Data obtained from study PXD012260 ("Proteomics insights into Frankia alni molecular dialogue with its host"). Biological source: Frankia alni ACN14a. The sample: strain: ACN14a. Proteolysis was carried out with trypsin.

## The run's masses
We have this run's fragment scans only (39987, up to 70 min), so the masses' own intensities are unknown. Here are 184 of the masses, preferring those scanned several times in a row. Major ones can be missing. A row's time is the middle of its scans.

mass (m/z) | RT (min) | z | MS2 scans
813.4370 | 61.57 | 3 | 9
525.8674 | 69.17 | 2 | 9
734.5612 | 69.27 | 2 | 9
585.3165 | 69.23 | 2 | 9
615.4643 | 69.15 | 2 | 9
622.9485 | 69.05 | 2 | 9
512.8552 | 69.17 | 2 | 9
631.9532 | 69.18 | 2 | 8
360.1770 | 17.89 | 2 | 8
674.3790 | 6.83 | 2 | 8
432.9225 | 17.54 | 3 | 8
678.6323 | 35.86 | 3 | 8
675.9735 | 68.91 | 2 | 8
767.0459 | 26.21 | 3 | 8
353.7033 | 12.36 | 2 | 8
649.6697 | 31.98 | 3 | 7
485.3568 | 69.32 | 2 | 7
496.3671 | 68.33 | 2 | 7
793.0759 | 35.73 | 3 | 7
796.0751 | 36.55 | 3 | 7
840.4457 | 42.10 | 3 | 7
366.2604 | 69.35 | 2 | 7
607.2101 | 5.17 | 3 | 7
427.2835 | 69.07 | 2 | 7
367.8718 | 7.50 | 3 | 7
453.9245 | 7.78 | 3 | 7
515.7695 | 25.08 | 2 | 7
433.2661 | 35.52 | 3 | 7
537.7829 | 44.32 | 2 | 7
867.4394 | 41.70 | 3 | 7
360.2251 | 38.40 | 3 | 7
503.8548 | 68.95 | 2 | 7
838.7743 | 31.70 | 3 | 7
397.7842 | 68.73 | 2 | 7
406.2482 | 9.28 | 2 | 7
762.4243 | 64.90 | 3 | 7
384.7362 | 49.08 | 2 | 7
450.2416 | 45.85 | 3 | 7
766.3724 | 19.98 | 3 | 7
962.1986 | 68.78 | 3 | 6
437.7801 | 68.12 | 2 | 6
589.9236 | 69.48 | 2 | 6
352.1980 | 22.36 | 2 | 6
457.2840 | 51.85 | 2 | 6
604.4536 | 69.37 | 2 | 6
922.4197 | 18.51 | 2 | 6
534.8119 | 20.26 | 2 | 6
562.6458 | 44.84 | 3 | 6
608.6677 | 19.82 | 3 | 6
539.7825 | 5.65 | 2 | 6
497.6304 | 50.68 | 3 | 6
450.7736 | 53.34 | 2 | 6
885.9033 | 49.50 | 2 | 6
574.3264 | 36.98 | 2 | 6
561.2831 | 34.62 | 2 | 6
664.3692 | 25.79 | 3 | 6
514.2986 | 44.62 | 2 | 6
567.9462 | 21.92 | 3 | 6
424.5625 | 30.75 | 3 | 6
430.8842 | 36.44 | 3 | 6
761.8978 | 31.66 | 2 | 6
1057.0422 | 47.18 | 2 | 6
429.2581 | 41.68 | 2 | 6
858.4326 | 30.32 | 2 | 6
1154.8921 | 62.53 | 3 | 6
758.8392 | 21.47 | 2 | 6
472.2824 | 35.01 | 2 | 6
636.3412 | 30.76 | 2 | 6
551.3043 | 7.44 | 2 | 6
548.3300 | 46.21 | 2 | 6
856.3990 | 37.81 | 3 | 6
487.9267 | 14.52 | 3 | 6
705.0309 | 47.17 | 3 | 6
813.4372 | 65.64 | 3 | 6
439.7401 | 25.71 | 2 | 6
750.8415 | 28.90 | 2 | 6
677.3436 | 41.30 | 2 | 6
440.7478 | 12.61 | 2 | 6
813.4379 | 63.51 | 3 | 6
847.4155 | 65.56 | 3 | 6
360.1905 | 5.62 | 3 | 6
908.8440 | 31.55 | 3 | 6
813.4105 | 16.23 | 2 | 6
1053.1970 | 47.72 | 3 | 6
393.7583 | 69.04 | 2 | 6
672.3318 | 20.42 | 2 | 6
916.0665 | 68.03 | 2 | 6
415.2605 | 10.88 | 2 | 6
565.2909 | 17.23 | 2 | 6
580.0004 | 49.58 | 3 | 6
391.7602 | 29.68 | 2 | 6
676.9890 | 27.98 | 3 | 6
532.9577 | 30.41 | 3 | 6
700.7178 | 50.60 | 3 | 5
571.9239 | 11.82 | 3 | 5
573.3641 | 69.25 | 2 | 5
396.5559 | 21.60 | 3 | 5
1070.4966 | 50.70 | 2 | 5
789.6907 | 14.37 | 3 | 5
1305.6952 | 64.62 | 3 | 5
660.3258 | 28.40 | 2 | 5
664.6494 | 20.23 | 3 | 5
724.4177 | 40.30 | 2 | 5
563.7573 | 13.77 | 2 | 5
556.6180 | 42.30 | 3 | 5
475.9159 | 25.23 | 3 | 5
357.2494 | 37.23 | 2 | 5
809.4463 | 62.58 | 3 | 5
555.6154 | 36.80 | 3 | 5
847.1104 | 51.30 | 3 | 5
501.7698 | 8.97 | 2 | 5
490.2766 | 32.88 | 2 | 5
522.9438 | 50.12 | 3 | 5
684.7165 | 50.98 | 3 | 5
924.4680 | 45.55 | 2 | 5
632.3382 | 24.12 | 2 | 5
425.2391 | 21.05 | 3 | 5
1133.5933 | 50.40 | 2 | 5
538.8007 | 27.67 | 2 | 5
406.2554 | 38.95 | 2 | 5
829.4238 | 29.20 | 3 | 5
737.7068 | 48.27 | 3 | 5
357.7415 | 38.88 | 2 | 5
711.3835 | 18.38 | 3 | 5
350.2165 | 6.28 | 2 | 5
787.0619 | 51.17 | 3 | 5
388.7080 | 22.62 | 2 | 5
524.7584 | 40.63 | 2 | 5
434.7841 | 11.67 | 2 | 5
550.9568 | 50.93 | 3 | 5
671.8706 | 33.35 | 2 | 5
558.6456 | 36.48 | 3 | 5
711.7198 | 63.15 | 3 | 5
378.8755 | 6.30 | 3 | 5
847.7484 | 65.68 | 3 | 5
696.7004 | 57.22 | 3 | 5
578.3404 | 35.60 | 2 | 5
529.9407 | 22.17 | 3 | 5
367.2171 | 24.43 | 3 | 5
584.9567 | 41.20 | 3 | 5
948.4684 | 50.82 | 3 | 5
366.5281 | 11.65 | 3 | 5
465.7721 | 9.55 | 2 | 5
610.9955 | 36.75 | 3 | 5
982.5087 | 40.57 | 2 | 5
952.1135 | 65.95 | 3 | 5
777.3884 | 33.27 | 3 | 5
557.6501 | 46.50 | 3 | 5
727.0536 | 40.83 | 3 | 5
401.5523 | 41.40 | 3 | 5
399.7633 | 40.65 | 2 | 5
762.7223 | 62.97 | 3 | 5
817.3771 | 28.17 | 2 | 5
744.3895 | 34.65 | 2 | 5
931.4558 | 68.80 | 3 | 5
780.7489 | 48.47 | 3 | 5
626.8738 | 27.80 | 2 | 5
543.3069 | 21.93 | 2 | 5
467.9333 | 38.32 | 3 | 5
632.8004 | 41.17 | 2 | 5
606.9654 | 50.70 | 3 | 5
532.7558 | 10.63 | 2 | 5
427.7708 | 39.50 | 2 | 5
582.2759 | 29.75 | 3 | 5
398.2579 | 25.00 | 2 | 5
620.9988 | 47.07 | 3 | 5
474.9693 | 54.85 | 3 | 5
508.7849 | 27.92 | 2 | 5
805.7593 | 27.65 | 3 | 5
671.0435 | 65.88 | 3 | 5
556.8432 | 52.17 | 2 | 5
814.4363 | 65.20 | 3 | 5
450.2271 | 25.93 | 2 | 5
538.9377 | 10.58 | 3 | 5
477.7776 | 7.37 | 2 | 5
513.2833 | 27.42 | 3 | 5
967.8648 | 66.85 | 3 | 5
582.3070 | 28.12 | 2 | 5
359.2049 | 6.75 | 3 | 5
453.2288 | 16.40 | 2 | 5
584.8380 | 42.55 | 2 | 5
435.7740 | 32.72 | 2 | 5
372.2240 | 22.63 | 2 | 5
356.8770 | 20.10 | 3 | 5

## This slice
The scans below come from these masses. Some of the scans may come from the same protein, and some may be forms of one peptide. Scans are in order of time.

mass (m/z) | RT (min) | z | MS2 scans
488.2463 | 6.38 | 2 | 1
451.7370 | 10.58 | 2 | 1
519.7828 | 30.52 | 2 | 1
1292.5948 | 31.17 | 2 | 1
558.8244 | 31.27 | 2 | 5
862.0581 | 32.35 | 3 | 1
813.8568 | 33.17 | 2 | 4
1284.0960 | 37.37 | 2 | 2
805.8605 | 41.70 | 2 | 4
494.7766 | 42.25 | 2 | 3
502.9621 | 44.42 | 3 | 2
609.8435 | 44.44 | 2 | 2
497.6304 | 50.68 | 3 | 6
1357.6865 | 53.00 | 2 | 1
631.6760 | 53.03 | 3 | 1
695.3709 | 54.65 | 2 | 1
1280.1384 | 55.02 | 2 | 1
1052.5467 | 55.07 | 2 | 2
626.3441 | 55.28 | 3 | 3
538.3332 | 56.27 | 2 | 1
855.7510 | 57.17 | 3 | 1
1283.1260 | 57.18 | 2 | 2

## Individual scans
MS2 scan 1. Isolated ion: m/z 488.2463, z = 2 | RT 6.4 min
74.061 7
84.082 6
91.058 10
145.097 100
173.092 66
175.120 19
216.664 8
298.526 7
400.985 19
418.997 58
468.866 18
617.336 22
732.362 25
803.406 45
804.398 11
Ranking:
- TAADNQTVR (99%)
From: Anti-oxydant protein, AhpC/TSA family (FRAAL0302, Q0RTW8)
Marked peaks: 74.061 is a1, 145.097 is a2, 173.092 is b2, 175.120 is y1, 617.336 is y5, 732.362 is y6, 803.406 is y7

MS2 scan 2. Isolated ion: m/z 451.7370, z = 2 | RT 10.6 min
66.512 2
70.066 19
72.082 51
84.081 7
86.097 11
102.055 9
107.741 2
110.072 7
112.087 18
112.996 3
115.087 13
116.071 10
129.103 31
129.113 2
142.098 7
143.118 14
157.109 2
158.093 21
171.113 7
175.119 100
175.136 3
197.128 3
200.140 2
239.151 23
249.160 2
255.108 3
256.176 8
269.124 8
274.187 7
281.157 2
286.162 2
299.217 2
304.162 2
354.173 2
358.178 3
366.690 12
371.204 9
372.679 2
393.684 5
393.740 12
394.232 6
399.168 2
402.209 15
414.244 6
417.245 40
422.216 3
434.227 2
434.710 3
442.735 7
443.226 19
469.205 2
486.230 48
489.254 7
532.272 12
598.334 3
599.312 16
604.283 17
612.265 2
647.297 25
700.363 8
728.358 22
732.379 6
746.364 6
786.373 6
Ranking:
- VRDDLER (99%)
From: Uncharacterized protein (FRAAL1316, Q0RR46)
Marked peaks: 72.082 is imm V, 86.097 is imm L/I, 102.055 is imm E, 112.087 is imm R-NH3, 129.113 is imm R, 157.109 is y1-H2O, 158.093 is y1-NH3, 175.119 is y1, 239.151 is b2-NH3, 256.176 is b2, 304.162 is y2, 354.173 is b3-NH3, 371.204 is b3, 417.245 is y3, 442.735 is p-H2O^2+, 443.226 is p-NH3^2+, 469.205 is b4-NH3, 486.230 is b4, 532.272 is y4, 599.312 is b5, 647.297 is y5, 700.363 is a6, 728.358 is b6, 786.373 is y6-NH3

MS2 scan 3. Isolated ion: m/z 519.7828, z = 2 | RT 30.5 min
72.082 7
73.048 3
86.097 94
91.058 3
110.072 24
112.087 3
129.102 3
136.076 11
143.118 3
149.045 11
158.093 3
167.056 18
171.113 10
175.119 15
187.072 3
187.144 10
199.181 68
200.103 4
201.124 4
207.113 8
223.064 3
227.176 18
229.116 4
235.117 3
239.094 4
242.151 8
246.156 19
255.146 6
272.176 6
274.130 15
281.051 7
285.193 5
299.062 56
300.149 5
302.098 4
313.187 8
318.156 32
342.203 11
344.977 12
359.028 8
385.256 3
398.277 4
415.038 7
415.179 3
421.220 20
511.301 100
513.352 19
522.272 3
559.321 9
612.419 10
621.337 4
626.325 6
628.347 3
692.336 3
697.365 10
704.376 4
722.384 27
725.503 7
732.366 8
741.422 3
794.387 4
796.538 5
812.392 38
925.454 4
Ranking:
- LLDADPAAPR (99%)
From: Uncharacterized protein (FRAAL1316, Q0RR46)
Marked peaks: 86.097 is imm L/I, 112.087 is imm R-NH3, 158.093 is y1-NH3, 175.119 is y1, 187.072 is internal DA, 199.181 is a2, 227.176 is b2, 255.146 is y2-NH3, 272.176 is y2, 302.098 is internal DAD, 342.203 is b3, 511.301 is y5, 626.325 is y6, 697.365 is y7, 794.387 is y8-H2O, 812.392 is y8
Looks chimeric with: LGAALVPIRK, 2+, precursor 519.35. Ions: 171.113 is b2, 242.151 is b3, 313.187 is b4, 513.352 is y4, 612.419 is y5, 725.503 is y6, 796.538 is y7

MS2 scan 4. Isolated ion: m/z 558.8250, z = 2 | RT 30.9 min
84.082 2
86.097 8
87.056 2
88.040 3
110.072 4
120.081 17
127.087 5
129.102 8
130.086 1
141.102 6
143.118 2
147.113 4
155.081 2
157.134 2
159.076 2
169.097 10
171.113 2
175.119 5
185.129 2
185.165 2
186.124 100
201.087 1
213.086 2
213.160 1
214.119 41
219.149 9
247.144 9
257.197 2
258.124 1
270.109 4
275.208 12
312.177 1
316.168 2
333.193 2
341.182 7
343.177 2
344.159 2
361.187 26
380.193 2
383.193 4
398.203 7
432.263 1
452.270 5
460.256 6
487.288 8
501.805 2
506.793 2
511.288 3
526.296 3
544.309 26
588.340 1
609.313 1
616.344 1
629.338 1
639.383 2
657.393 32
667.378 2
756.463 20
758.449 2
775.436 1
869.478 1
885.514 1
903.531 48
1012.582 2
Ranking:
- NVFVIGPDKK (99%)
From: Anti-oxydant protein, AhpC/TSA family (FRAAL0302, Q0RTW8)
Marked peaks: 84.082 is imm K-NH3, 86.097 is imm L/I, 87.056 is a1, 88.040 is imm D, 120.081 is imm F, 127.087 is internal GP-CO, 129.102 is y1-H2O, 130.086 is y1-NH3, 143.118 is internal IG-CO, 147.113 is y1, 155.081 is internal GP, 171.113 is internal IG, 185.165 is internal VI-CO, 186.124 is a2, 213.086 is internal PD, 213.160 is internal VI, 214.119 is b2, 219.149 is internal VF-CO, 247.144 is internal VF, 257.197 is y2-H2O, 270.109 is internal GPD, 275.208 is y2, 333.193 is a3, 341.182 is internal PDK, 343.177 is b3-H2O, 344.159 is b3-NH3, 361.187 is b3, 383.193 is internal IGPD, 398.203 is internal GPDK, 432.263 is a4, 452.270 is y8^2+, 460.256 is b4, 487.288 is y4, 501.805 is y9^2+, 526.296 is y5-H2O, 544.309 is y5, 639.383 is y6-H2O, 657.393 is y6, 756.463 is y7, 885.514 is y8-H2O, 903.531 is y8

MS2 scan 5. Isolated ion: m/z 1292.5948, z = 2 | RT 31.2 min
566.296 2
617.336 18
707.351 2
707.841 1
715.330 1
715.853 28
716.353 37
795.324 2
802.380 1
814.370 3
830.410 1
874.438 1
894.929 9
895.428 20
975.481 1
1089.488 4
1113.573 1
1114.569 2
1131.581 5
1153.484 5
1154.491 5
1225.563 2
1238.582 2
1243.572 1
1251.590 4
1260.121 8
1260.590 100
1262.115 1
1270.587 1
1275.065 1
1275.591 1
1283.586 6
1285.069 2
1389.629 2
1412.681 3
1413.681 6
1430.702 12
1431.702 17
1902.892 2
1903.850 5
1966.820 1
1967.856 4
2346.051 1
Ranking:
- AYGM(ox)LGADVSGDPSDRTAADNQTVR at M+1 (90%)
From: Anti-oxydant protein, AhpC/TSA family (FRAAL0302, Q0RTW8)
Marked peaks: 617.336 is y5, 707.351 is y13-NH3^2+, 715.330 is y6-NH3, 715.853 is y13^2+, 716.353 is y13^2+ isotope, 795.324 is b8, 830.410 is b9-CH4SO, 874.438 is y8, 894.929 is y17^2+, 895.428 is y17^2+ isotope, 975.481 is y9, 1089.488 is b12-CH4SO, 1113.573 is y10-H2O, 1114.569 is y10-NH3, 1131.581 is y10, 1153.484 is b12, 1154.491 is b12 isotope, 1283.586 is p-NH3^2+, 1412.681 is y13-H2O, 1413.681 is y13-NH3, 1430.702 is y13, 1431.702 is y13 isotope, 1903.850 is y18, 1966.820 is b20

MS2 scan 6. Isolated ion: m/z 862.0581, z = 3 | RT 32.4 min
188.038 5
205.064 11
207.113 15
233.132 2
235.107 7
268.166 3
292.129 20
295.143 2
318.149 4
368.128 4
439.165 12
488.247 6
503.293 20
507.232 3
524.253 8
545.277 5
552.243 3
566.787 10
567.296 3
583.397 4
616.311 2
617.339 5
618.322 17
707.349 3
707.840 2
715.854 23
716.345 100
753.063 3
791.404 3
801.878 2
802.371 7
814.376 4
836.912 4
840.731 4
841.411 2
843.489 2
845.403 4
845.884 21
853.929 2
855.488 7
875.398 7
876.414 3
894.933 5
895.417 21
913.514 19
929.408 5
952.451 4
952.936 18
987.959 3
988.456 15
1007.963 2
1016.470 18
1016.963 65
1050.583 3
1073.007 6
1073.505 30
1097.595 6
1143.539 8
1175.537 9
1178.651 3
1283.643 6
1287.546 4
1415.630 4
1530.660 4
Ranking:
- AYGM(ox)LGADVSGDPSDRTAADN(deam)QTVR (90%)
From: Anti-oxydant protein, AhpC/TSA family (FRAAL0302, Q0RTW8)
Marked peaks: 205.064 is internal GM(ox), 207.113 is a2, 235.107 is b2, 292.129 is b3, 318.149 is internal GM(ox)L, 368.128 is internal YGM(ox), 439.165 is b4, 503.293 is y4, 524.253 is a5, 552.243 is b5, 566.787 is y10^2+, 616.311 is b7-CH4SO, 618.322 is y5, 707.349 is y13-H2O^2+, 707.840 is y13-NH3^2+, 716.345 is y13^2+, 802.371 is y15^2+, 840.731 is p-CH4SO^3+, 845.884 is y16^2+, 895.417 is y17^2+, 952.936 is y18^2+, 988.456 is y19^2+, 1007.963 is y20-H2O^2+, 1016.963 is y20^2+, 1073.505 is y21^2+, 1143.539 is y23-CH4SO^2+, 1175.537 is y23^2+

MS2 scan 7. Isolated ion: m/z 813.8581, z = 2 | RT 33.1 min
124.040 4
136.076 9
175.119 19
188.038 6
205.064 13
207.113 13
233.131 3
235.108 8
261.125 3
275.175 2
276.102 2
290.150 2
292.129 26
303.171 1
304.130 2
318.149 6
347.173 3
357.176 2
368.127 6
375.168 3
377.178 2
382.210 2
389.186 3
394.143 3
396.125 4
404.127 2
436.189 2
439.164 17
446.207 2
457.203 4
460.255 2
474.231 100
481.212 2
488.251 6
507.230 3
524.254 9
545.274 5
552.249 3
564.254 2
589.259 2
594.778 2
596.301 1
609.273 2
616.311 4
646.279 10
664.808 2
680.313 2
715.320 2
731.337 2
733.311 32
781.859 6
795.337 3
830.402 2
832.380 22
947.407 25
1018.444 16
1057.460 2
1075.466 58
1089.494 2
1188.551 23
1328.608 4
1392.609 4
Compared with scan 6, the neutral mass is about 957.45 Da lighter. Recurring here: that scan's b2, b3, b4 and b5. Moved by the same mass, divided by the ion's charge: scan 6's y21^2+ to 594.778 (y12^2+ here).
Ranking:
- AYGM(ox)LGADVSGDPSDR (99%)
From: Anti-oxydant protein, AhpC/TSA family (FRAAL0302, Q0RTW8)
Marked peaks: 136.076 is imm Y, 175.119 is y1, 205.064 is internal GM(ox), 207.113 is a2, 233.131 is internal M(ox)L-CO, 235.108 is b2, 261.125 is internal M(ox)L, 292.129 is b3, 318.149 is internal GM(ox)L, 357.176 is internal LGAD, 368.127 is internal YGM(ox), 375.168 is b4-CH4SO, 377.178 is y3, 389.186 is internal M(ox)LGA, 439.164 is b4, 457.203 is y4-NH3, 474.231 is y4, 481.212 is internal YGM(ox)L, 488.251 is b5-CH4SO, 524.254 is a5, 545.274 is b6-CH4SO, 552.249 is b5, 589.259 is y5, 594.778 is y12^2+, 609.273 is b6, 616.311 is b7-CH4SO, 646.279 is y6, 680.313 is b7, 731.337 is b8-CH4SO, 733.311 is y7, 781.859 is p-CH4SO^2+, 795.337 is b8, 830.402 is b9-CH4SO, 832.380 is y8, 947.407 is y9, 1018.444 is y10, 1057.460 is y11-H2O, 1075.466 is y11, 1188.551 is y12, 1328.608 is y14-CH4SO, 1392.609 is y14

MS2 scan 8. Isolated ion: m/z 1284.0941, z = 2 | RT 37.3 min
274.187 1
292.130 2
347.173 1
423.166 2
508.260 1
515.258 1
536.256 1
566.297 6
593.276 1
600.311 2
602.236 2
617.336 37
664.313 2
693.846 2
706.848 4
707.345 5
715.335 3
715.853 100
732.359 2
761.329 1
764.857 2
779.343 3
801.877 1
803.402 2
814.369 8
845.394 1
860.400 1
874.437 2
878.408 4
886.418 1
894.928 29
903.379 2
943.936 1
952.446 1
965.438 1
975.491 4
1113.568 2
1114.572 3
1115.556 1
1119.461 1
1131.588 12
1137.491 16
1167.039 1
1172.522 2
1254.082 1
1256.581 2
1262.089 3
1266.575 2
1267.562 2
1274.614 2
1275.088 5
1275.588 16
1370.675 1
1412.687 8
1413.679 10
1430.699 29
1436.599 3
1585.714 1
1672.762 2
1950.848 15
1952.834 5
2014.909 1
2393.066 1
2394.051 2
Relative to scan 1, this peptide measures about 1591.70 Da heavier. The peaks in common include scan 1's y5, y6 and y7.
Ranking:
- AYGMLGADVSGDPSDRTAADNQTVR (99%)
From: Anti-oxydant protein, AhpC/TSA family (FRAAL0302, Q0RTW8)
Marked peaks: 274.187 is y2, 292.130 is b3, 423.166 is b4, 508.260 is a5, 536.256 is b5, 593.276 is b6, 600.311 is y5-NH3, 617.336 is y5, 664.313 is b7, 706.848 is y13-H2O^2+, 707.345 is y13-NH3^2+, 715.335 is y6-NH3, 715.853 is y13^2+, 732.359 is y6, 761.329 is b8-H2O, 764.857 is y14-NH3^2+, 779.343 is b8, 801.877 is y15^2+, 803.402 is y7, 845.394 is y16^2+, 860.400 is b9-H2O, 874.437 is y8, 878.408 is b9, 886.418 is y17-NH3^2+, 894.928 is y17^2+, 943.936 is y18-NH3^2+, 952.446 is y18^2+, 965.438 is b10, 975.491 is y9, 1113.568 is y10-H2O, 1131.588 is y10, 1137.491 is b12, 1167.039 is y23^2+, 1275.088 is p-H2O^2+, 1275.588 is p-NH3^2+, 1412.687 is y13-H2O, 1413.679 is y13-NH3, 1430.699 is y13, 1436.599 is b15, 1585.714 is y15-NH3, 1672.762 is y16-NH3, 1950.848 is b20, 2014.909 is y20-NH3, 2393.066 is b24, 2394.051 is b24 isotope

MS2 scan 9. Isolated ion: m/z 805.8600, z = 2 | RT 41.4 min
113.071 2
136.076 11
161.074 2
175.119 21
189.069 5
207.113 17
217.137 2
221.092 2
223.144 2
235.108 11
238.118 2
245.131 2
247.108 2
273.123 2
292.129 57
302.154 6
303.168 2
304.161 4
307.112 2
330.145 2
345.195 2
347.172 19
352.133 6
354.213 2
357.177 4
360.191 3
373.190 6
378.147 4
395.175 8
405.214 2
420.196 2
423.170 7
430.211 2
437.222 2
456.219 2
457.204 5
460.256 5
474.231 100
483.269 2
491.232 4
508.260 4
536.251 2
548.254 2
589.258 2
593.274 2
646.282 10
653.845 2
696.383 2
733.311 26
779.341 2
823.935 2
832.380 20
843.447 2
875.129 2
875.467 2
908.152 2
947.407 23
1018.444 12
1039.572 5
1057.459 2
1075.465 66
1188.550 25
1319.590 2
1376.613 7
Compared with scan 7, this peptide measures about 16.00 Da lighter. Shared peaks include that scan's y5, y6, y7, y8, y9, y10, y11 and y12. Shifted by that mass: scan 7's b4 to 423.170, b5 to 536.251, b6 to 593.274, b8 to 779.341, y14 to 1376.613.
Ranking:
- AYGMLGADVSGDPSDR (99%)
From: Anti-oxydant protein, AhpC/TSA family (FRAAL0302, Q0RTW8)
Marked peaks: 136.076 is imm Y, 161.074 is internal GM-CO, 175.119 is y1, 189.069 is internal GM, 207.113 is a2, 217.137 is internal ML-CO, 221.092 is internal YG, 235.108 is b2, 245.131 is internal ML, 292.129 is b3, 302.154 is internal GML, 352.133 is internal YGM, 357.177 is internal LGAD, 373.190 is internal MLGA, 395.175 is a4, 423.170 is b4, 456.219 is y4-H2O, 457.204 is y4-NH3, 474.231 is y4, 508.260 is a5, 536.251 is b5, 589.258 is y5, 593.274 is b6, 646.282 is y6, 733.311 is y7, 779.341 is b8, 832.380 is y8, 947.407 is y9, 1018.444 is y10, 1057.459 is y11-H2O, 1075.465 is y11, 1188.550 is y12, 1319.590 is y13, 1376.613 is y14

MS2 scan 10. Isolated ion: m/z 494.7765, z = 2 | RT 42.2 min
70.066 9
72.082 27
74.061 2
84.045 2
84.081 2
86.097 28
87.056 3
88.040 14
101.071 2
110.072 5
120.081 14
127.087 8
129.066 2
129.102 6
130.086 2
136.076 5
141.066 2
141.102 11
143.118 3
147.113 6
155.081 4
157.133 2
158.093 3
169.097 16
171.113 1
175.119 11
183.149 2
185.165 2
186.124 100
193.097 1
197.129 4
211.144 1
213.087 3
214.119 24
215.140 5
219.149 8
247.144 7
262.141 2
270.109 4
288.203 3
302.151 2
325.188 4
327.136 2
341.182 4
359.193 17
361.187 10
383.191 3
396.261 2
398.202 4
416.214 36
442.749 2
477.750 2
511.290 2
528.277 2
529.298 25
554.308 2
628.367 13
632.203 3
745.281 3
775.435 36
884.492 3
Compared with scan 4, this peptide measures about 128.10 Da lighter. The peaks in common include scan 4's b2, b3 and y1. Moved by the same mass: that scan's y4 to 359.193 (y3 here), y5 to 416.214 (y4 here), y6 to 529.298 (y5 here), y7 to 628.367 (y6 here), y8 to 775.435 (y7 here).
Ranking:
- NVFVIGPDK (99%)
From: Anti-oxydant protein, AhpC/TSA family (FRAAL0302, Q0RTW8)
Marked peaks: 70.066 is imm P, 72.082 is imm V, 84.081 is imm K-NH3, 86.097 is imm L/I, 87.056 is a1, 88.040 is imm D, 120.081 is imm F, 127.087 is internal GP-CO, 129.102 is y1-H2O, 130.086 is y1-NH3, 143.118 is internal IG-CO, 147.113 is y1, 155.081 is internal GP, 171.113 is internal IG, 186.124 is a2, 213.087 is internal PD, 214.119 is b2, 219.149 is internal VF-CO, 247.144 is internal VF, 262.141 is y2, 270.109 is internal GPD, 341.182 is y3-H2O, 359.193 is y3, 361.187 is b3, 383.191 is internal IGPD, 398.202 is y4-H2O, 416.214 is y4, 511.290 is y5-H2O, 529.298 is y5, 628.367 is y6, 775.435 is y7

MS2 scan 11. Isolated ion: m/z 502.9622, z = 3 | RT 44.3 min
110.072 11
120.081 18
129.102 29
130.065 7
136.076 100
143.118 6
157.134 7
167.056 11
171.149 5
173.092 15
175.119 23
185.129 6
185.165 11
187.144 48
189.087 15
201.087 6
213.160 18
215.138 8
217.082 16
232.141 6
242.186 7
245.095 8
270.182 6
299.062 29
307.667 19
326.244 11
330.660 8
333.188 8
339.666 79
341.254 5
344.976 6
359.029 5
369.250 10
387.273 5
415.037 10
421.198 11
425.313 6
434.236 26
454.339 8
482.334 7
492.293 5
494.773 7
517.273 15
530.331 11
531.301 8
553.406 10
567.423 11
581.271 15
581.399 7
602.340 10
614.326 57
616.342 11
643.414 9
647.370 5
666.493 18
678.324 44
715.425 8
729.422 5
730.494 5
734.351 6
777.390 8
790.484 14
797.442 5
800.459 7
Ranking:
- IKLVLVYPM(ox)TTGR (99%)
From: Anti-oxydant protein, AhpC/TSA family (FRAAL0302, Q0RTW8)
Marked peaks: 136.076 is imm Y, 175.119 is y1, 232.141 is y2, 242.186 is b2, 307.667 is y6-CH4SO^2+, 326.244 is internal LVL, 330.660 is y6-H2O^2+, 333.188 is y3, 339.666 is y6^2+, 341.254 is internal KLV, 421.198 is y7^2+, 425.313 is internal LVLV, 434.236 is y4, 454.339 is b4, 517.273 is y5-CH4SO, 567.423 is b5, 581.271 is y5, 614.326 is y6-CH4SO, 666.493 is b6, 678.324 is y6, 777.390 is y7-CH4SO

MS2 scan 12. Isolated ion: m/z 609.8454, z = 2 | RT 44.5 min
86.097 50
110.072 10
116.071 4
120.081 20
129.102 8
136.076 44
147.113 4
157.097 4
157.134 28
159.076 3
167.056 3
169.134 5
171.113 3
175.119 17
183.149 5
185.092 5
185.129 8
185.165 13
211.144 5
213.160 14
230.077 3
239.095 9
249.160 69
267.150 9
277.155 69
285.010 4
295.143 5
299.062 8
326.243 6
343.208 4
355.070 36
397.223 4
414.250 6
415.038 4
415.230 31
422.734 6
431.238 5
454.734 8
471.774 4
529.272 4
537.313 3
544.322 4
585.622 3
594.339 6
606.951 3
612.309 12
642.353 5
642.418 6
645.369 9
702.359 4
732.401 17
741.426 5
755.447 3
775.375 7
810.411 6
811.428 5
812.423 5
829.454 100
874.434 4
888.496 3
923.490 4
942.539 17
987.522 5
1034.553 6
Ranking:
- IYLPSTLNAAR (99%)
From: Uncharacterized protein (FRAAL1316, Q0RR46)
Marked peaks: 86.097 is imm L/I, 136.076 is imm Y, 157.097 is internal PS-CO, 175.119 is y1, 183.149 is internal LP-CO, 185.092 is internal PS, 211.144 is internal LP, 249.160 is a2, 277.155 is b2, 415.230 is y8^2+, 431.238 is y4, 471.774 is y9^2+, 544.322 is y5, 645.369 is y6, 732.401 is y7, 812.423 is y8-NH3, 829.454 is y8, 942.539 is y9

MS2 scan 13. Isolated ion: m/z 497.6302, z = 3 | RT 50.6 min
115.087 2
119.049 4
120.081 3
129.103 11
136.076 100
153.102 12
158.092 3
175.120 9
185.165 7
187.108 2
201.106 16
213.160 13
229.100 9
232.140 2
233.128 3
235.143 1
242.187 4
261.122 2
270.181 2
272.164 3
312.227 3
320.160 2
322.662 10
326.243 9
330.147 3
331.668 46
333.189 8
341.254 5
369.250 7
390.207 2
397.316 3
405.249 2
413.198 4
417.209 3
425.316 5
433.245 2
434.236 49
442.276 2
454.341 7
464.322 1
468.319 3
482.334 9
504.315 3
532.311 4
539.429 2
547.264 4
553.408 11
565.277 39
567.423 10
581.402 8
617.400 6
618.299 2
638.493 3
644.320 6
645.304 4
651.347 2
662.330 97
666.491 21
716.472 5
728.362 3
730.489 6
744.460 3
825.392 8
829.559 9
Compared with scan 11, this peptide measures about 16.00 Da lighter. Recurring here: scan 11's b2, b4, b5, b6, y1, y2, y3 and y4. Moved by the same mass, divided by the ion's charge: scan 11's y5 to 565.277, y6 to 662.330, y6^2+ to 331.668, y7^2+ to 413.198.
Ranking:
- IKLVLVYPMTTGR (99%)
From: Anti-oxydant protein, AhpC/TSA family (FRAAL0302, Q0RTW8)
Marked peaks: 136.076 is imm Y, 158.092 is y1-NH3, 175.120 is y1, 185.165 is internal LV-CO, 201.106 is internal PM-CO, 213.160 is internal LV, 229.100 is internal PM, 232.140 is y2, 233.128 is internal YP-CO, 242.187 is b2, 261.122 is internal YP, 312.227 is internal VLV, 322.662 is y6-H2O^2+, 326.243 is internal LVL, 330.147 is internal PMT, 331.668 is y6^2+, 333.189 is y3, 341.254 is internal KLV, 413.198 is y7^2+, 417.209 is y4-NH3, 425.316 is internal LVLV, 434.236 is y4, 454.341 is b4, 539.429 is a5, 547.264 is y5-H2O, 565.277 is y5, 567.423 is b5, 638.493 is a6, 644.320 is y6-H2O, 645.304 is y6-NH3, 662.330 is y6, 666.491 is b6, 825.392 is y7, 829.559 is b7

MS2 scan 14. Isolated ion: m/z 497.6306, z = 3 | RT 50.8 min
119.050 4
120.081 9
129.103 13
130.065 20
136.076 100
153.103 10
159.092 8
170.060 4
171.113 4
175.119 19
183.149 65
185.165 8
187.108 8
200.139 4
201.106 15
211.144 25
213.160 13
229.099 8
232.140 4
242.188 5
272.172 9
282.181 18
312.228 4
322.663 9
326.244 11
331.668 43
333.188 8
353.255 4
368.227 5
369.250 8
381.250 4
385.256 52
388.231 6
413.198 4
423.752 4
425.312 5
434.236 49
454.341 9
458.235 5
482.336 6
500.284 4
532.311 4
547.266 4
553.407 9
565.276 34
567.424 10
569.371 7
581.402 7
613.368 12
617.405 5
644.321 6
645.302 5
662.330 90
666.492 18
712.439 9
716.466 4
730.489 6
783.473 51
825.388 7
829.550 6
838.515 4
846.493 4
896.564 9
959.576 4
The same precursor as scan 13 and at about the same time. Shared peaks include that scan's y2, y3, y4, y5, y6, y6^2+, y7 and y7^2+.
Ranking:
- IKLVLVYPMTTGR (99%)
From: Anti-oxydant protein, AhpC/TSA family (FRAAL0302, Q0RTW8)
Marked peaks: 136.076 is imm Y, 175.119 is y1, 185.165 is internal LV-CO, 201.106 is internal PM-CO, 213.160 is internal LV, 229.099 is internal PM, 232.140 is y2, 242.188 is b2, 312.228 is internal VLV, 322.663 is y6-H2O^2+, 326.244 is internal LVL, 331.668 is y6^2+, 333.188 is y3, 413.198 is y7^2+, 425.312 is internal LVLV, 434.236 is y4, 454.341 is b4, 547.266 is y5-H2O, 565.276 is y5, 567.424 is b5, 644.321 is y6-H2O, 645.302 is y6-NH3, 662.330 is y6, 666.492 is b6, 825.388 is y7, 829.550 is b7

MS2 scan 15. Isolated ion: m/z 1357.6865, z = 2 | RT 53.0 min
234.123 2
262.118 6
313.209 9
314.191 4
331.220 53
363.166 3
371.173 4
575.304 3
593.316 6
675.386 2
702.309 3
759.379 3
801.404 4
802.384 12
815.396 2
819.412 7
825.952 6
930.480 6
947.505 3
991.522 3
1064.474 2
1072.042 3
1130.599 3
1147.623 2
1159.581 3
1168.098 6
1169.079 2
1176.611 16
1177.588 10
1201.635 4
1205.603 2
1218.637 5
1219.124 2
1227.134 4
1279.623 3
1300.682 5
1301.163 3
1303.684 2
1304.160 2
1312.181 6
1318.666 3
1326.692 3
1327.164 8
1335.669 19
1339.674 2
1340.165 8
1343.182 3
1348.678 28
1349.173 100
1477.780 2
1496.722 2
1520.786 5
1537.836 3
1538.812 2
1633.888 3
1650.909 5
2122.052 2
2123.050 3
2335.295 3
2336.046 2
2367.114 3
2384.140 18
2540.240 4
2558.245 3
Ranking:
- NFTPIC(cam)TTELGYVASIKPEFDRR (99%)
From: Anti-oxydant protein, AhpC/TSA family (FRAAL0302, Q0RTW8)
Marked peaks: 234.123 is a2, 262.118 is b2, 313.209 is y2-H2O, 314.191 is y2-NH3, 331.220 is y2, 363.166 is b3, 371.173 is internal PIC(cam), 575.304 is y4-H2O, 593.316 is y4, 702.309 is internal PIC(cam)TTE, 801.404 is y6-H2O, 802.384 is y6-NH3, 819.412 is y6, 825.952 is y14^2+, 930.480 is y7-NH3, 947.505 is y7, 991.522 is y17^2+, 1064.474 is b9, 1130.599 is y9-NH3, 1147.623 is y9, 1168.098 is y20-NH3^2+, 1176.611 is y20^2+, 1201.635 is y10-NH3, 1227.134 is y21^2+, 1300.682 is y22^2+, 1348.678 is p-H2O^2+, 1349.173 is p-NH3^2+, 1496.722 is b13, 1520.786 is y13-NH3, 1537.836 is y13, 1633.888 is y14-NH3, 1650.909 is y14, 2122.052 is b19, 2123.050 is b19 isotope, 2367.114 is b21-NH3, 2384.140 is b21, 2540.240 is b22

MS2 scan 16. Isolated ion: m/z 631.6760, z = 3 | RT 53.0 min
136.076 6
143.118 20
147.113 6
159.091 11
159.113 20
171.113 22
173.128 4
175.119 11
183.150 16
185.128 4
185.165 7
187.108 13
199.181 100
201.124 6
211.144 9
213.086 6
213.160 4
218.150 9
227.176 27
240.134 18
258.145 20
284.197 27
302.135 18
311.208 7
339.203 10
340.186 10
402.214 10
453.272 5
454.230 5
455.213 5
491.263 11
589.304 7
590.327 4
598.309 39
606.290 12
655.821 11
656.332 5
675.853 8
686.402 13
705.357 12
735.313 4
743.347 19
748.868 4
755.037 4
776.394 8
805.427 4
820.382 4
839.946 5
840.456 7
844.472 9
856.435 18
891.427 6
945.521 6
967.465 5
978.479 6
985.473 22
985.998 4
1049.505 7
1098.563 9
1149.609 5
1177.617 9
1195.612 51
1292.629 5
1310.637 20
Ranking:
- IIGLSVDPIELHDAW(ox)AK (75%)
From: Anti-oxydant protein, AhpC/TSA family (FRAAL0302, Q0RTW8), if the peptide is right
Marked peaks: 143.118 is internal IG-CO, 147.113 is y1, 159.091 is imm W, 159.113 is internal SV-CO, 171.113 is internal IG, 183.150 is internal PI-CO, 187.108 is internal SV, 199.181 is a2, 201.124 is y2-NH3, 211.144 is internal PI, 213.086 is internal DP, 218.150 is y2, 227.176 is b2, 240.134 is internal GLS-H2O, 258.145 is internal GLS, 284.197 is b3, 302.135 is internal SVD, 340.186 is internal PIE, 402.214 is y3-H2O, 453.272 is internal PIEL, 455.213 is internal DPIE, 491.263 is y4, 589.304 is y10-H2O^2+, 590.327 is internal PIELH, 598.309 is y10^2+, 606.290 is y5, 655.821 is y11^2+, 705.357 is y12^2+, 743.347 is y6, 748.868 is y13^2+, 856.435 is y7, 967.465 is y8-H2O, 985.473 is y8, 1098.563 is y9, 1195.612 is y10, 1292.629 is y11-H2O, 1310.637 is y11

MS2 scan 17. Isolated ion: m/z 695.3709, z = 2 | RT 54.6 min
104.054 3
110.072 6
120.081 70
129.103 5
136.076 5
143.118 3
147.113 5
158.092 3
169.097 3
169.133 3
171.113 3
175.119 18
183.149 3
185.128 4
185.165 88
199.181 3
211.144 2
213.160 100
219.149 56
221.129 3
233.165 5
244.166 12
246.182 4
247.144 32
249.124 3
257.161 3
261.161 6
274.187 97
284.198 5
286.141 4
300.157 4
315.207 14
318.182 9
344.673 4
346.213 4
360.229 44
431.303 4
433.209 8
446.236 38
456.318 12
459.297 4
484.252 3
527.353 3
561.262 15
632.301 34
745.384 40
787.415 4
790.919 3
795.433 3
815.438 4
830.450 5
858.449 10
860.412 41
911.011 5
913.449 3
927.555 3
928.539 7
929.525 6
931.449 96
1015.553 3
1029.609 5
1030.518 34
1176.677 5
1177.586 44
Ranking:
- LVFVADLADGDVR (99%)
From: Uncharacterized protein (FRAAL1316, Q0RR46)
Marked peaks: 120.081 is imm F, 143.118 is internal VA-CO, 158.092 is y1-NH3, 171.113 is internal VA, 175.119 is y1, 185.128 is internal LA, 185.165 is a2, 213.160 is b2, 219.149 is internal VF-CO, 247.144 is internal VF, 257.161 is y2-NH3, 274.187 is y2, 286.141 is internal VAD, 300.157 is internal ADL, 318.182 is internal FVA, 346.213 is internal VFV, 360.229 is b3, 431.303 is a4, 433.209 is internal FVAD, 446.236 is y4, 459.297 is b4, 561.262 is y5, 632.301 is y6, 745.384 is y7, 860.412 is y8, 931.449 is y9, 1030.518 is y10, 1177.586 is y11

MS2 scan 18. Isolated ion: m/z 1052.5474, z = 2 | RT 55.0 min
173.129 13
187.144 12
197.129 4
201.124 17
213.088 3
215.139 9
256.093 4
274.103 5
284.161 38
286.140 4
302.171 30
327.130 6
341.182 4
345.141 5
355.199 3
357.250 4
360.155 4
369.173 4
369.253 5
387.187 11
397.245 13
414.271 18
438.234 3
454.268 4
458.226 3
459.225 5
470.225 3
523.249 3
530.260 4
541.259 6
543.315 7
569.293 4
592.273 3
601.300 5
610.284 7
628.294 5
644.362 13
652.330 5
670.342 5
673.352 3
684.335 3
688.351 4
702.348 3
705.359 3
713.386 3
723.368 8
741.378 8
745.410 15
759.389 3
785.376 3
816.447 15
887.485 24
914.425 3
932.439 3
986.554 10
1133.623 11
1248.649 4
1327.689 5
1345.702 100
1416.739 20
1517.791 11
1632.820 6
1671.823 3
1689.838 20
Ranking:
- SLTIGDTAPDFVAATTEGPIK (99%)
From: Anti-oxydant protein, AhpC/TSA family (FRAAL0302, Q0RTW8)
Marked peaks: 173.129 is a2, 187.144 is internal LT-CO, 197.129 is internal LT-H2O, 201.124 is b2, 213.088 is internal PD, 215.139 is internal LT, 256.093 is internal GDT-H2O, 274.103 is internal GDT, 284.161 is b3-H2O, 286.140 is internal IGD, 302.171 is b3, 345.141 is internal GDTA, 357.250 is y3, 360.155 is internal PDF, 387.187 is internal TIGD, 397.245 is b4-H2O, 414.271 is y4, 454.268 is b5-H2O, 459.225 is internal PDFV, 530.260 is internal PDFVA, 543.315 is y5, 569.293 is b6-H2O, 601.300 is internal PDFVAA, 644.362 is y6, 670.342 is b7-H2O, 673.352 is y13^2+, 688.351 is b7, 741.378 is b8-H2O, 745.410 is y7, 759.389 is b8, 816.447 is y8, 887.485 is y9, 986.554 is y10, 1133.623 is y11, 1248.649 is y12, 1327.689 is y13-H2O, 1345.702 is y13, 1416.739 is y14, 1517.791 is y15, 1632.820 is y16, 1671.823 is y17-H2O, 1689.838 is y17

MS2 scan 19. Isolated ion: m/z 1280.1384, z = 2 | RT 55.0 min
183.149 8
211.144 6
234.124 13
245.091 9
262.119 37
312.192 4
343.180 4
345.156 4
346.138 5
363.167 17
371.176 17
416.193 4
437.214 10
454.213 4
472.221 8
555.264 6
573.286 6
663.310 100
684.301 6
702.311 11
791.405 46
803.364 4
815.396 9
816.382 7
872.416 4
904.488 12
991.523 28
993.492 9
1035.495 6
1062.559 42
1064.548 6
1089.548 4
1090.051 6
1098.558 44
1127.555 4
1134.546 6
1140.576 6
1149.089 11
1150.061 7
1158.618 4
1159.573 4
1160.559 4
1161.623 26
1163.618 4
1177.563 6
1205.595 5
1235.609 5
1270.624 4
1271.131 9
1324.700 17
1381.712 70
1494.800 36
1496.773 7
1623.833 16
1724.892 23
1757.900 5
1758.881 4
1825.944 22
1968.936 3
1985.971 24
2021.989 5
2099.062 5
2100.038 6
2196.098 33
Ranking:
- NFTPIC(cam)TTELGYVASIKPEFDR at M+1 (99%)
From: Anti-oxydant protein, AhpC/TSA family (FRAAL0302, Q0RTW8)
Marked peaks: 183.149 is internal PI-CO, 211.144 is internal PI, 234.124 is a2, 245.091 is b2-NH3, 262.119 is b2, 312.192 is internal TPI, 345.156 is b3-H2O, 346.138 is b3-NH3, 363.167 is b3, 371.176 is internal PIC(cam), 437.214 is y3, 472.221 is internal TPIC(cam), 663.310 is y5, 702.311 is internal PIC(cam)TTE, 791.405 is y6, 816.382 is b7-H2O, 904.488 is y7, 991.523 is y8, 993.492 is y17^2+, 1062.559 is y9, 1089.548 is y19-H2O^2+, 1090.051 is y19-NH3^2+, 1098.558 is y19^2+, 1140.576 is y20-NH3^2+, 1149.089 is y20^2+, 1161.623 is y10, 1177.563 is b10, 1270.624 is p-H2O^2+, 1271.131 is p-NH3^2+, 1324.700 is y11, 1381.712 is y12, 1494.800 is y13, 1623.833 is y14, 1724.892 is y15, 1825.944 is y16, 1968.936 is y17-NH3, 1985.971 is y17, 2099.062 is y18, 2196.098 is y19

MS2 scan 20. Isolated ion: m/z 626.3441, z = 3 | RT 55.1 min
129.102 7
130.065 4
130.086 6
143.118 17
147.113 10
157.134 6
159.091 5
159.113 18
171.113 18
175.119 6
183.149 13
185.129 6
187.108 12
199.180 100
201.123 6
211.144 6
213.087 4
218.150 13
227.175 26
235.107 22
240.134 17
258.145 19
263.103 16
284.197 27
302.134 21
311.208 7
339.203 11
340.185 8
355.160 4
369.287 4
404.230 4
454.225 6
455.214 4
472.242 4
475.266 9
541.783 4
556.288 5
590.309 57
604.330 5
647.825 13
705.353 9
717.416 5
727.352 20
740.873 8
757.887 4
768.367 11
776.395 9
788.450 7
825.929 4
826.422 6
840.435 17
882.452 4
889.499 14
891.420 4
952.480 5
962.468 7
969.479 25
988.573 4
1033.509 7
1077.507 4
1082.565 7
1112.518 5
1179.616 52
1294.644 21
Ranking:
- IIGLSVDPIELHDAWAK (99%)
From: Anti-oxydant protein, AhpC/TSA family (FRAAL0302, Q0RTW8)
Marked peaks: 129.102 is y1-H2O, 130.086 is y1-NH3, 143.118 is internal IG-CO, 147.113 is y1, 159.091 is imm W, 159.113 is internal SV-CO, 171.113 is internal IG, 183.149 is internal PI-CO, 187.108 is internal SV, 199.180 is a2, 201.123 is y2-NH3, 211.144 is internal PI, 213.087 is internal DP, 218.150 is y2, 227.175 is b2, 240.134 is internal GLS-H2O, 258.145 is internal GLS, 284.197 is b3, 302.134 is internal SVD, 340.185 is internal PIE, 404.230 is y3, 455.214 is internal DPIE, 475.266 is y4, 541.783 is y9^2+, 590.309 is y10^2+, 647.825 is y11^2+, 705.353 is internal PIELHD, 727.352 is y6, 740.873 is y13^2+, 825.929 is y15^2+, 840.435 is y7, 969.479 is y8, 1082.565 is y9, 1179.616 is y10, 1294.644 is y11

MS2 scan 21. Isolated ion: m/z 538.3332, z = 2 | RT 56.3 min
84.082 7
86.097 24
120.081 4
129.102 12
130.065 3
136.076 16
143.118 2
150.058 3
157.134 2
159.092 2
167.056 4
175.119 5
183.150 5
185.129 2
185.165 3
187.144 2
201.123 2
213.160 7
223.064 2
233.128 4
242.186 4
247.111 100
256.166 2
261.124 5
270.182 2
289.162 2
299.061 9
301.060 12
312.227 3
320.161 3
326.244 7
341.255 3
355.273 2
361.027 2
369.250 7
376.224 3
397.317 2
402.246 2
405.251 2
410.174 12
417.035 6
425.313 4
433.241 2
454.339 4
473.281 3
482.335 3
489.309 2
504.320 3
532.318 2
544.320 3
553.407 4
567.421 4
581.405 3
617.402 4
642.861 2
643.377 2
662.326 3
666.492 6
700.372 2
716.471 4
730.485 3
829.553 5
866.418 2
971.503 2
Compared with scan 13, this peptide measures about 415.22 Da lighter. Recurring here: that scan's b2, b4, b5, b6 and b7. Moved by the same mass: that scan's y5 to 150.058 (y1 here), y6 to 247.111 (y2 here), y7 to 410.174 (y3 here).
Ranking:
- IKLVLVYPM (99%)
From: Anti-oxydant protein, AhpC/TSA family (FRAAL0302, Q0RTW8)
Marked peaks: 84.082 is imm K-NH3, 86.097 is imm L/I, 136.076 is imm Y, 150.058 is y1, 185.165 is internal LV-CO, 213.160 is internal LV, 233.128 is internal YP-CO, 242.186 is b2, 247.111 is y2, 261.124 is internal YP, 312.227 is internal VLV, 326.244 is internal LVL, 341.255 is internal KLV, 355.273 is b3, 376.224 is internal LVY, 410.174 is y3, 425.313 is internal LVLV, 454.339 is b4, 473.281 is y8-NH3^2+, 567.421 is b5, 666.492 is b6, 829.553 is b7

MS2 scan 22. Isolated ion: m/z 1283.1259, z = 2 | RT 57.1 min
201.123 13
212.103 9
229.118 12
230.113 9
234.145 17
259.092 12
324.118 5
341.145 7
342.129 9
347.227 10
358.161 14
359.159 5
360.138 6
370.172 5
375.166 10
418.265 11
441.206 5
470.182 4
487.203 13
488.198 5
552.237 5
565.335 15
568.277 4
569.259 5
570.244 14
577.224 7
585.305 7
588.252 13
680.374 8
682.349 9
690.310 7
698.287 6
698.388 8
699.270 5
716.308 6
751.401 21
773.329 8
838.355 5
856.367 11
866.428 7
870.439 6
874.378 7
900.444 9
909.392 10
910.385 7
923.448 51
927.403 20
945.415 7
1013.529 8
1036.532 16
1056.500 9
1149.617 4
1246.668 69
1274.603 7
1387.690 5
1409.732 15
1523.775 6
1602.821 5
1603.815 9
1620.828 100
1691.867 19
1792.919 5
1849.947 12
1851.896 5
Ranking:
- DIEETQGTAPNYPLIGDADFAISK (99%)
From: Anti-oxydant protein, AhpC/TSA family (FRAAL0302, Q0RTW8)
Marked peaks: 201.123 is a2, 212.103 is internal PN, 229.118 is b2, 230.113 is internal TQ, 234.145 is y2, 259.092 is internal EE, 341.145 is internal ETQ-H2O, 342.129 is internal EET-H2O, 347.227 is y3, 358.161 is b3, 359.159 is internal ETQ, 360.138 is internal EET, 375.166 is internal PNY, 418.265 is y4, 487.203 is b4, 488.198 is internal EETQ, 565.335 is y5, 570.244 is b5-H2O, 585.305 is internal PNYPL, 588.252 is b5, 698.388 is internal PNYPLI, 716.308 is b6, 751.401 is y7, 773.329 is b7, 856.367 is b8-H2O, 866.428 is y8, 874.378 is b8, 923.448 is y9, 927.403 is b9-H2O, 945.415 is b9, 1036.532 is y10, 1149.617 is y11, 1246.668 is y12, 1274.603 is p-NH3^2+, 1409.732 is y13, 1523.775 is y14, 1602.821 is y15-H2O, 1603.815 is y15-NH3, 1620.828 is y15, 1691.867 is y16, 1792.919 is y17, 1849.947 is y18

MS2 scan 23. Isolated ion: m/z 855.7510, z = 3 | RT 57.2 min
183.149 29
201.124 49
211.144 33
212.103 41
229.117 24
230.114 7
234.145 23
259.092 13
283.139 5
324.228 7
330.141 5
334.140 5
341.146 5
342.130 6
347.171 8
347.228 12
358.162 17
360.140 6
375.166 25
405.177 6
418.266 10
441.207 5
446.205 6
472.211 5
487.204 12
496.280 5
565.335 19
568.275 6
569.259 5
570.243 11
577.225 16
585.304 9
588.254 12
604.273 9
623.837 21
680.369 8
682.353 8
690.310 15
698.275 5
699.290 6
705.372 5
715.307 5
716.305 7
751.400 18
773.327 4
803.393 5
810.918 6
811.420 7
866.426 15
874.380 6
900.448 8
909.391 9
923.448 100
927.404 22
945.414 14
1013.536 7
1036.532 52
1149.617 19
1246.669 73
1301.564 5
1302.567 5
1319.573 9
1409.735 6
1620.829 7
The same neutral mass as scan 22, in a different charge state and at about the same time. Shared peaks include that scan's y7, y8, y9, y10, y11, y12, y13 and y15.
Ranking:
- DIEETQGTAPNYPLIGDADFAISK (99%)
From: Anti-oxydant protein, AhpC/TSA family (FRAAL0302, Q0RTW8)
Marked peaks: 183.149 is internal PL-CO, 201.124 is a2, 211.144 is internal PL, 212.103 is internal PN, 229.117 is b2, 230.114 is internal TQ, 234.145 is y2, 259.092 is internal EE, 283.139 is internal APN, 324.228 is internal PLI, 334.140 is internal ADF, 342.130 is internal EET-H2O, 347.228 is y3, 358.162 is b3, 360.140 is internal EET, 375.166 is internal PNY, 405.177 is internal ADFA, 418.266 is y4, 446.205 is internal APNY, 487.204 is b4, 496.280 is internal PLIGD, 565.335 is y5, 570.243 is b5-H2O, 585.304 is internal PNYPL, 588.254 is b5, 623.837 is y12^2+, 699.290 is b6-NH3, 705.372 is y13^2+, 716.305 is b6, 751.400 is y7, 773.327 is b7, 810.918 is y15^2+, 811.420 is y15^2+ isotope, 866.426 is y8, 874.380 is b8, 923.448 is y9, 927.404 is b9-H2O, 945.414 is b9, 1036.532 is y10, 1149.617 is y11, 1246.669 is y12, 1301.564 is b12-H2O, 1302.567 is b12-H2O isotope, 1319.573 is b12, 1409.735 is y13, 1620.829 is y15

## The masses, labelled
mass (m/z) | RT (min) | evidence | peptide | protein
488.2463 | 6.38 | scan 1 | TAADNQTVR | Anti-oxydant protein, AhpC/TSA family (Q0RTW8)
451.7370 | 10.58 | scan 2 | VRDDLER | Uncharacterized protein (Q0RR46)
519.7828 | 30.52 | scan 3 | LLDADPAAPR | Uncharacterized protein (Q0RR46)
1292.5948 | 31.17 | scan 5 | AYGM(ox)LGADVSGDPSDRTAADNQTVR at M+1 | Anti-oxydant protein, AhpC/TSA family (Q0RTW8)
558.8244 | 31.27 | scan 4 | NVFVIGPDKK | Anti-oxydant protein, AhpC/TSA family (Q0RTW8)
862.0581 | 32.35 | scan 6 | AYGM(ox)LGADVSGDPSDRTAADN(deam)QTVR | Anti-oxydant protein, AhpC/TSA family (Q0RTW8)
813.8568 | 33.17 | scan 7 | AYGM(ox)LGADVSGDPSDR | Anti-oxydant protein, AhpC/TSA family (Q0RTW8)
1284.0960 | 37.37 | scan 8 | AYGMLGADVSGDPSDRTAADNQTVR | Anti-oxydant protein, AhpC/TSA family (Q0RTW8)
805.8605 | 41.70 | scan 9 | AYGMLGADVSGDPSDR | Anti-oxydant protein, AhpC/TSA family (Q0RTW8)
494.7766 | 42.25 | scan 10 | NVFVIGPDK | Anti-oxydant protein, AhpC/TSA family (Q0RTW8)
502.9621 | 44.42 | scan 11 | IKLVLVYPM(ox)TTGR | Anti-oxydant protein, AhpC/TSA family (Q0RTW8)
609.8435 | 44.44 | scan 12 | IYLPSTLNAAR | Uncharacterized protein (Q0RR46)
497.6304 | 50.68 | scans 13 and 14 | IKLVLVYPMTTGR | Anti-oxydant protein, AhpC/TSA family (Q0RTW8)
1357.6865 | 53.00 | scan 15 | NFTPIC(cam)TTELGYVASIKPEFDRR | Anti-oxydant protein, AhpC/TSA family (Q0RTW8)
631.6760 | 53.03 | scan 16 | IIGLSVDPIELHDAW(ox)AK (uncertain) | Anti-oxydant protein, AhpC/TSA family (Q0RTW8), if the peptide is right
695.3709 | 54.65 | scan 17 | LVFVADLADGDVR | Uncharacterized protein (Q0RR46)
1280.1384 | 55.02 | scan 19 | NFTPIC(cam)TTELGYVASIKPEFDR at M+1 | Anti-oxydant protein, AhpC/TSA family (Q0RTW8)
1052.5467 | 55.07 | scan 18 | SLTIGDTAPDFVAATTEGPIK | Anti-oxydant protein, AhpC/TSA family (Q0RTW8)
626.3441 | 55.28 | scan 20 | IIGLSVDPIELHDAWAK | Anti-oxydant protein, AhpC/TSA family (Q0RTW8)
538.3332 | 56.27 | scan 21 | IKLVLVYPM | Anti-oxydant protein, AhpC/TSA family (Q0RTW8)
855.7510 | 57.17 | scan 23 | DIEETQGTAPNYPLIGDADFAISK | Anti-oxydant protein, AhpC/TSA family (Q0RTW8)
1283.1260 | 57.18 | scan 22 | DIEETQGTAPNYPLIGDADFAISK | Anti-oxydant protein, AhpC/TSA family (Q0RTW8)

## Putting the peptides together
- Scans 1, 4, 5, 6, 7, 8, 9, 10, 11, 13, 14, 15, 18, 19, 20, 21, 22 and 23: 12 peptides of Anti-oxydant protein, AhpC/TSA family (FRAAL0302, Q0RTW8). These scans cover residues 2-22, 40-62 and 66-154 of its 219 residues. Scan 16 may belong here too.
- Scans 2, 3, 12 and 17: 4 peptides of Uncharacterized protein (FRAAL1316, Q0RR46). These scans cover residues 3-13, 61-70 and 73-92 of its 164 residues.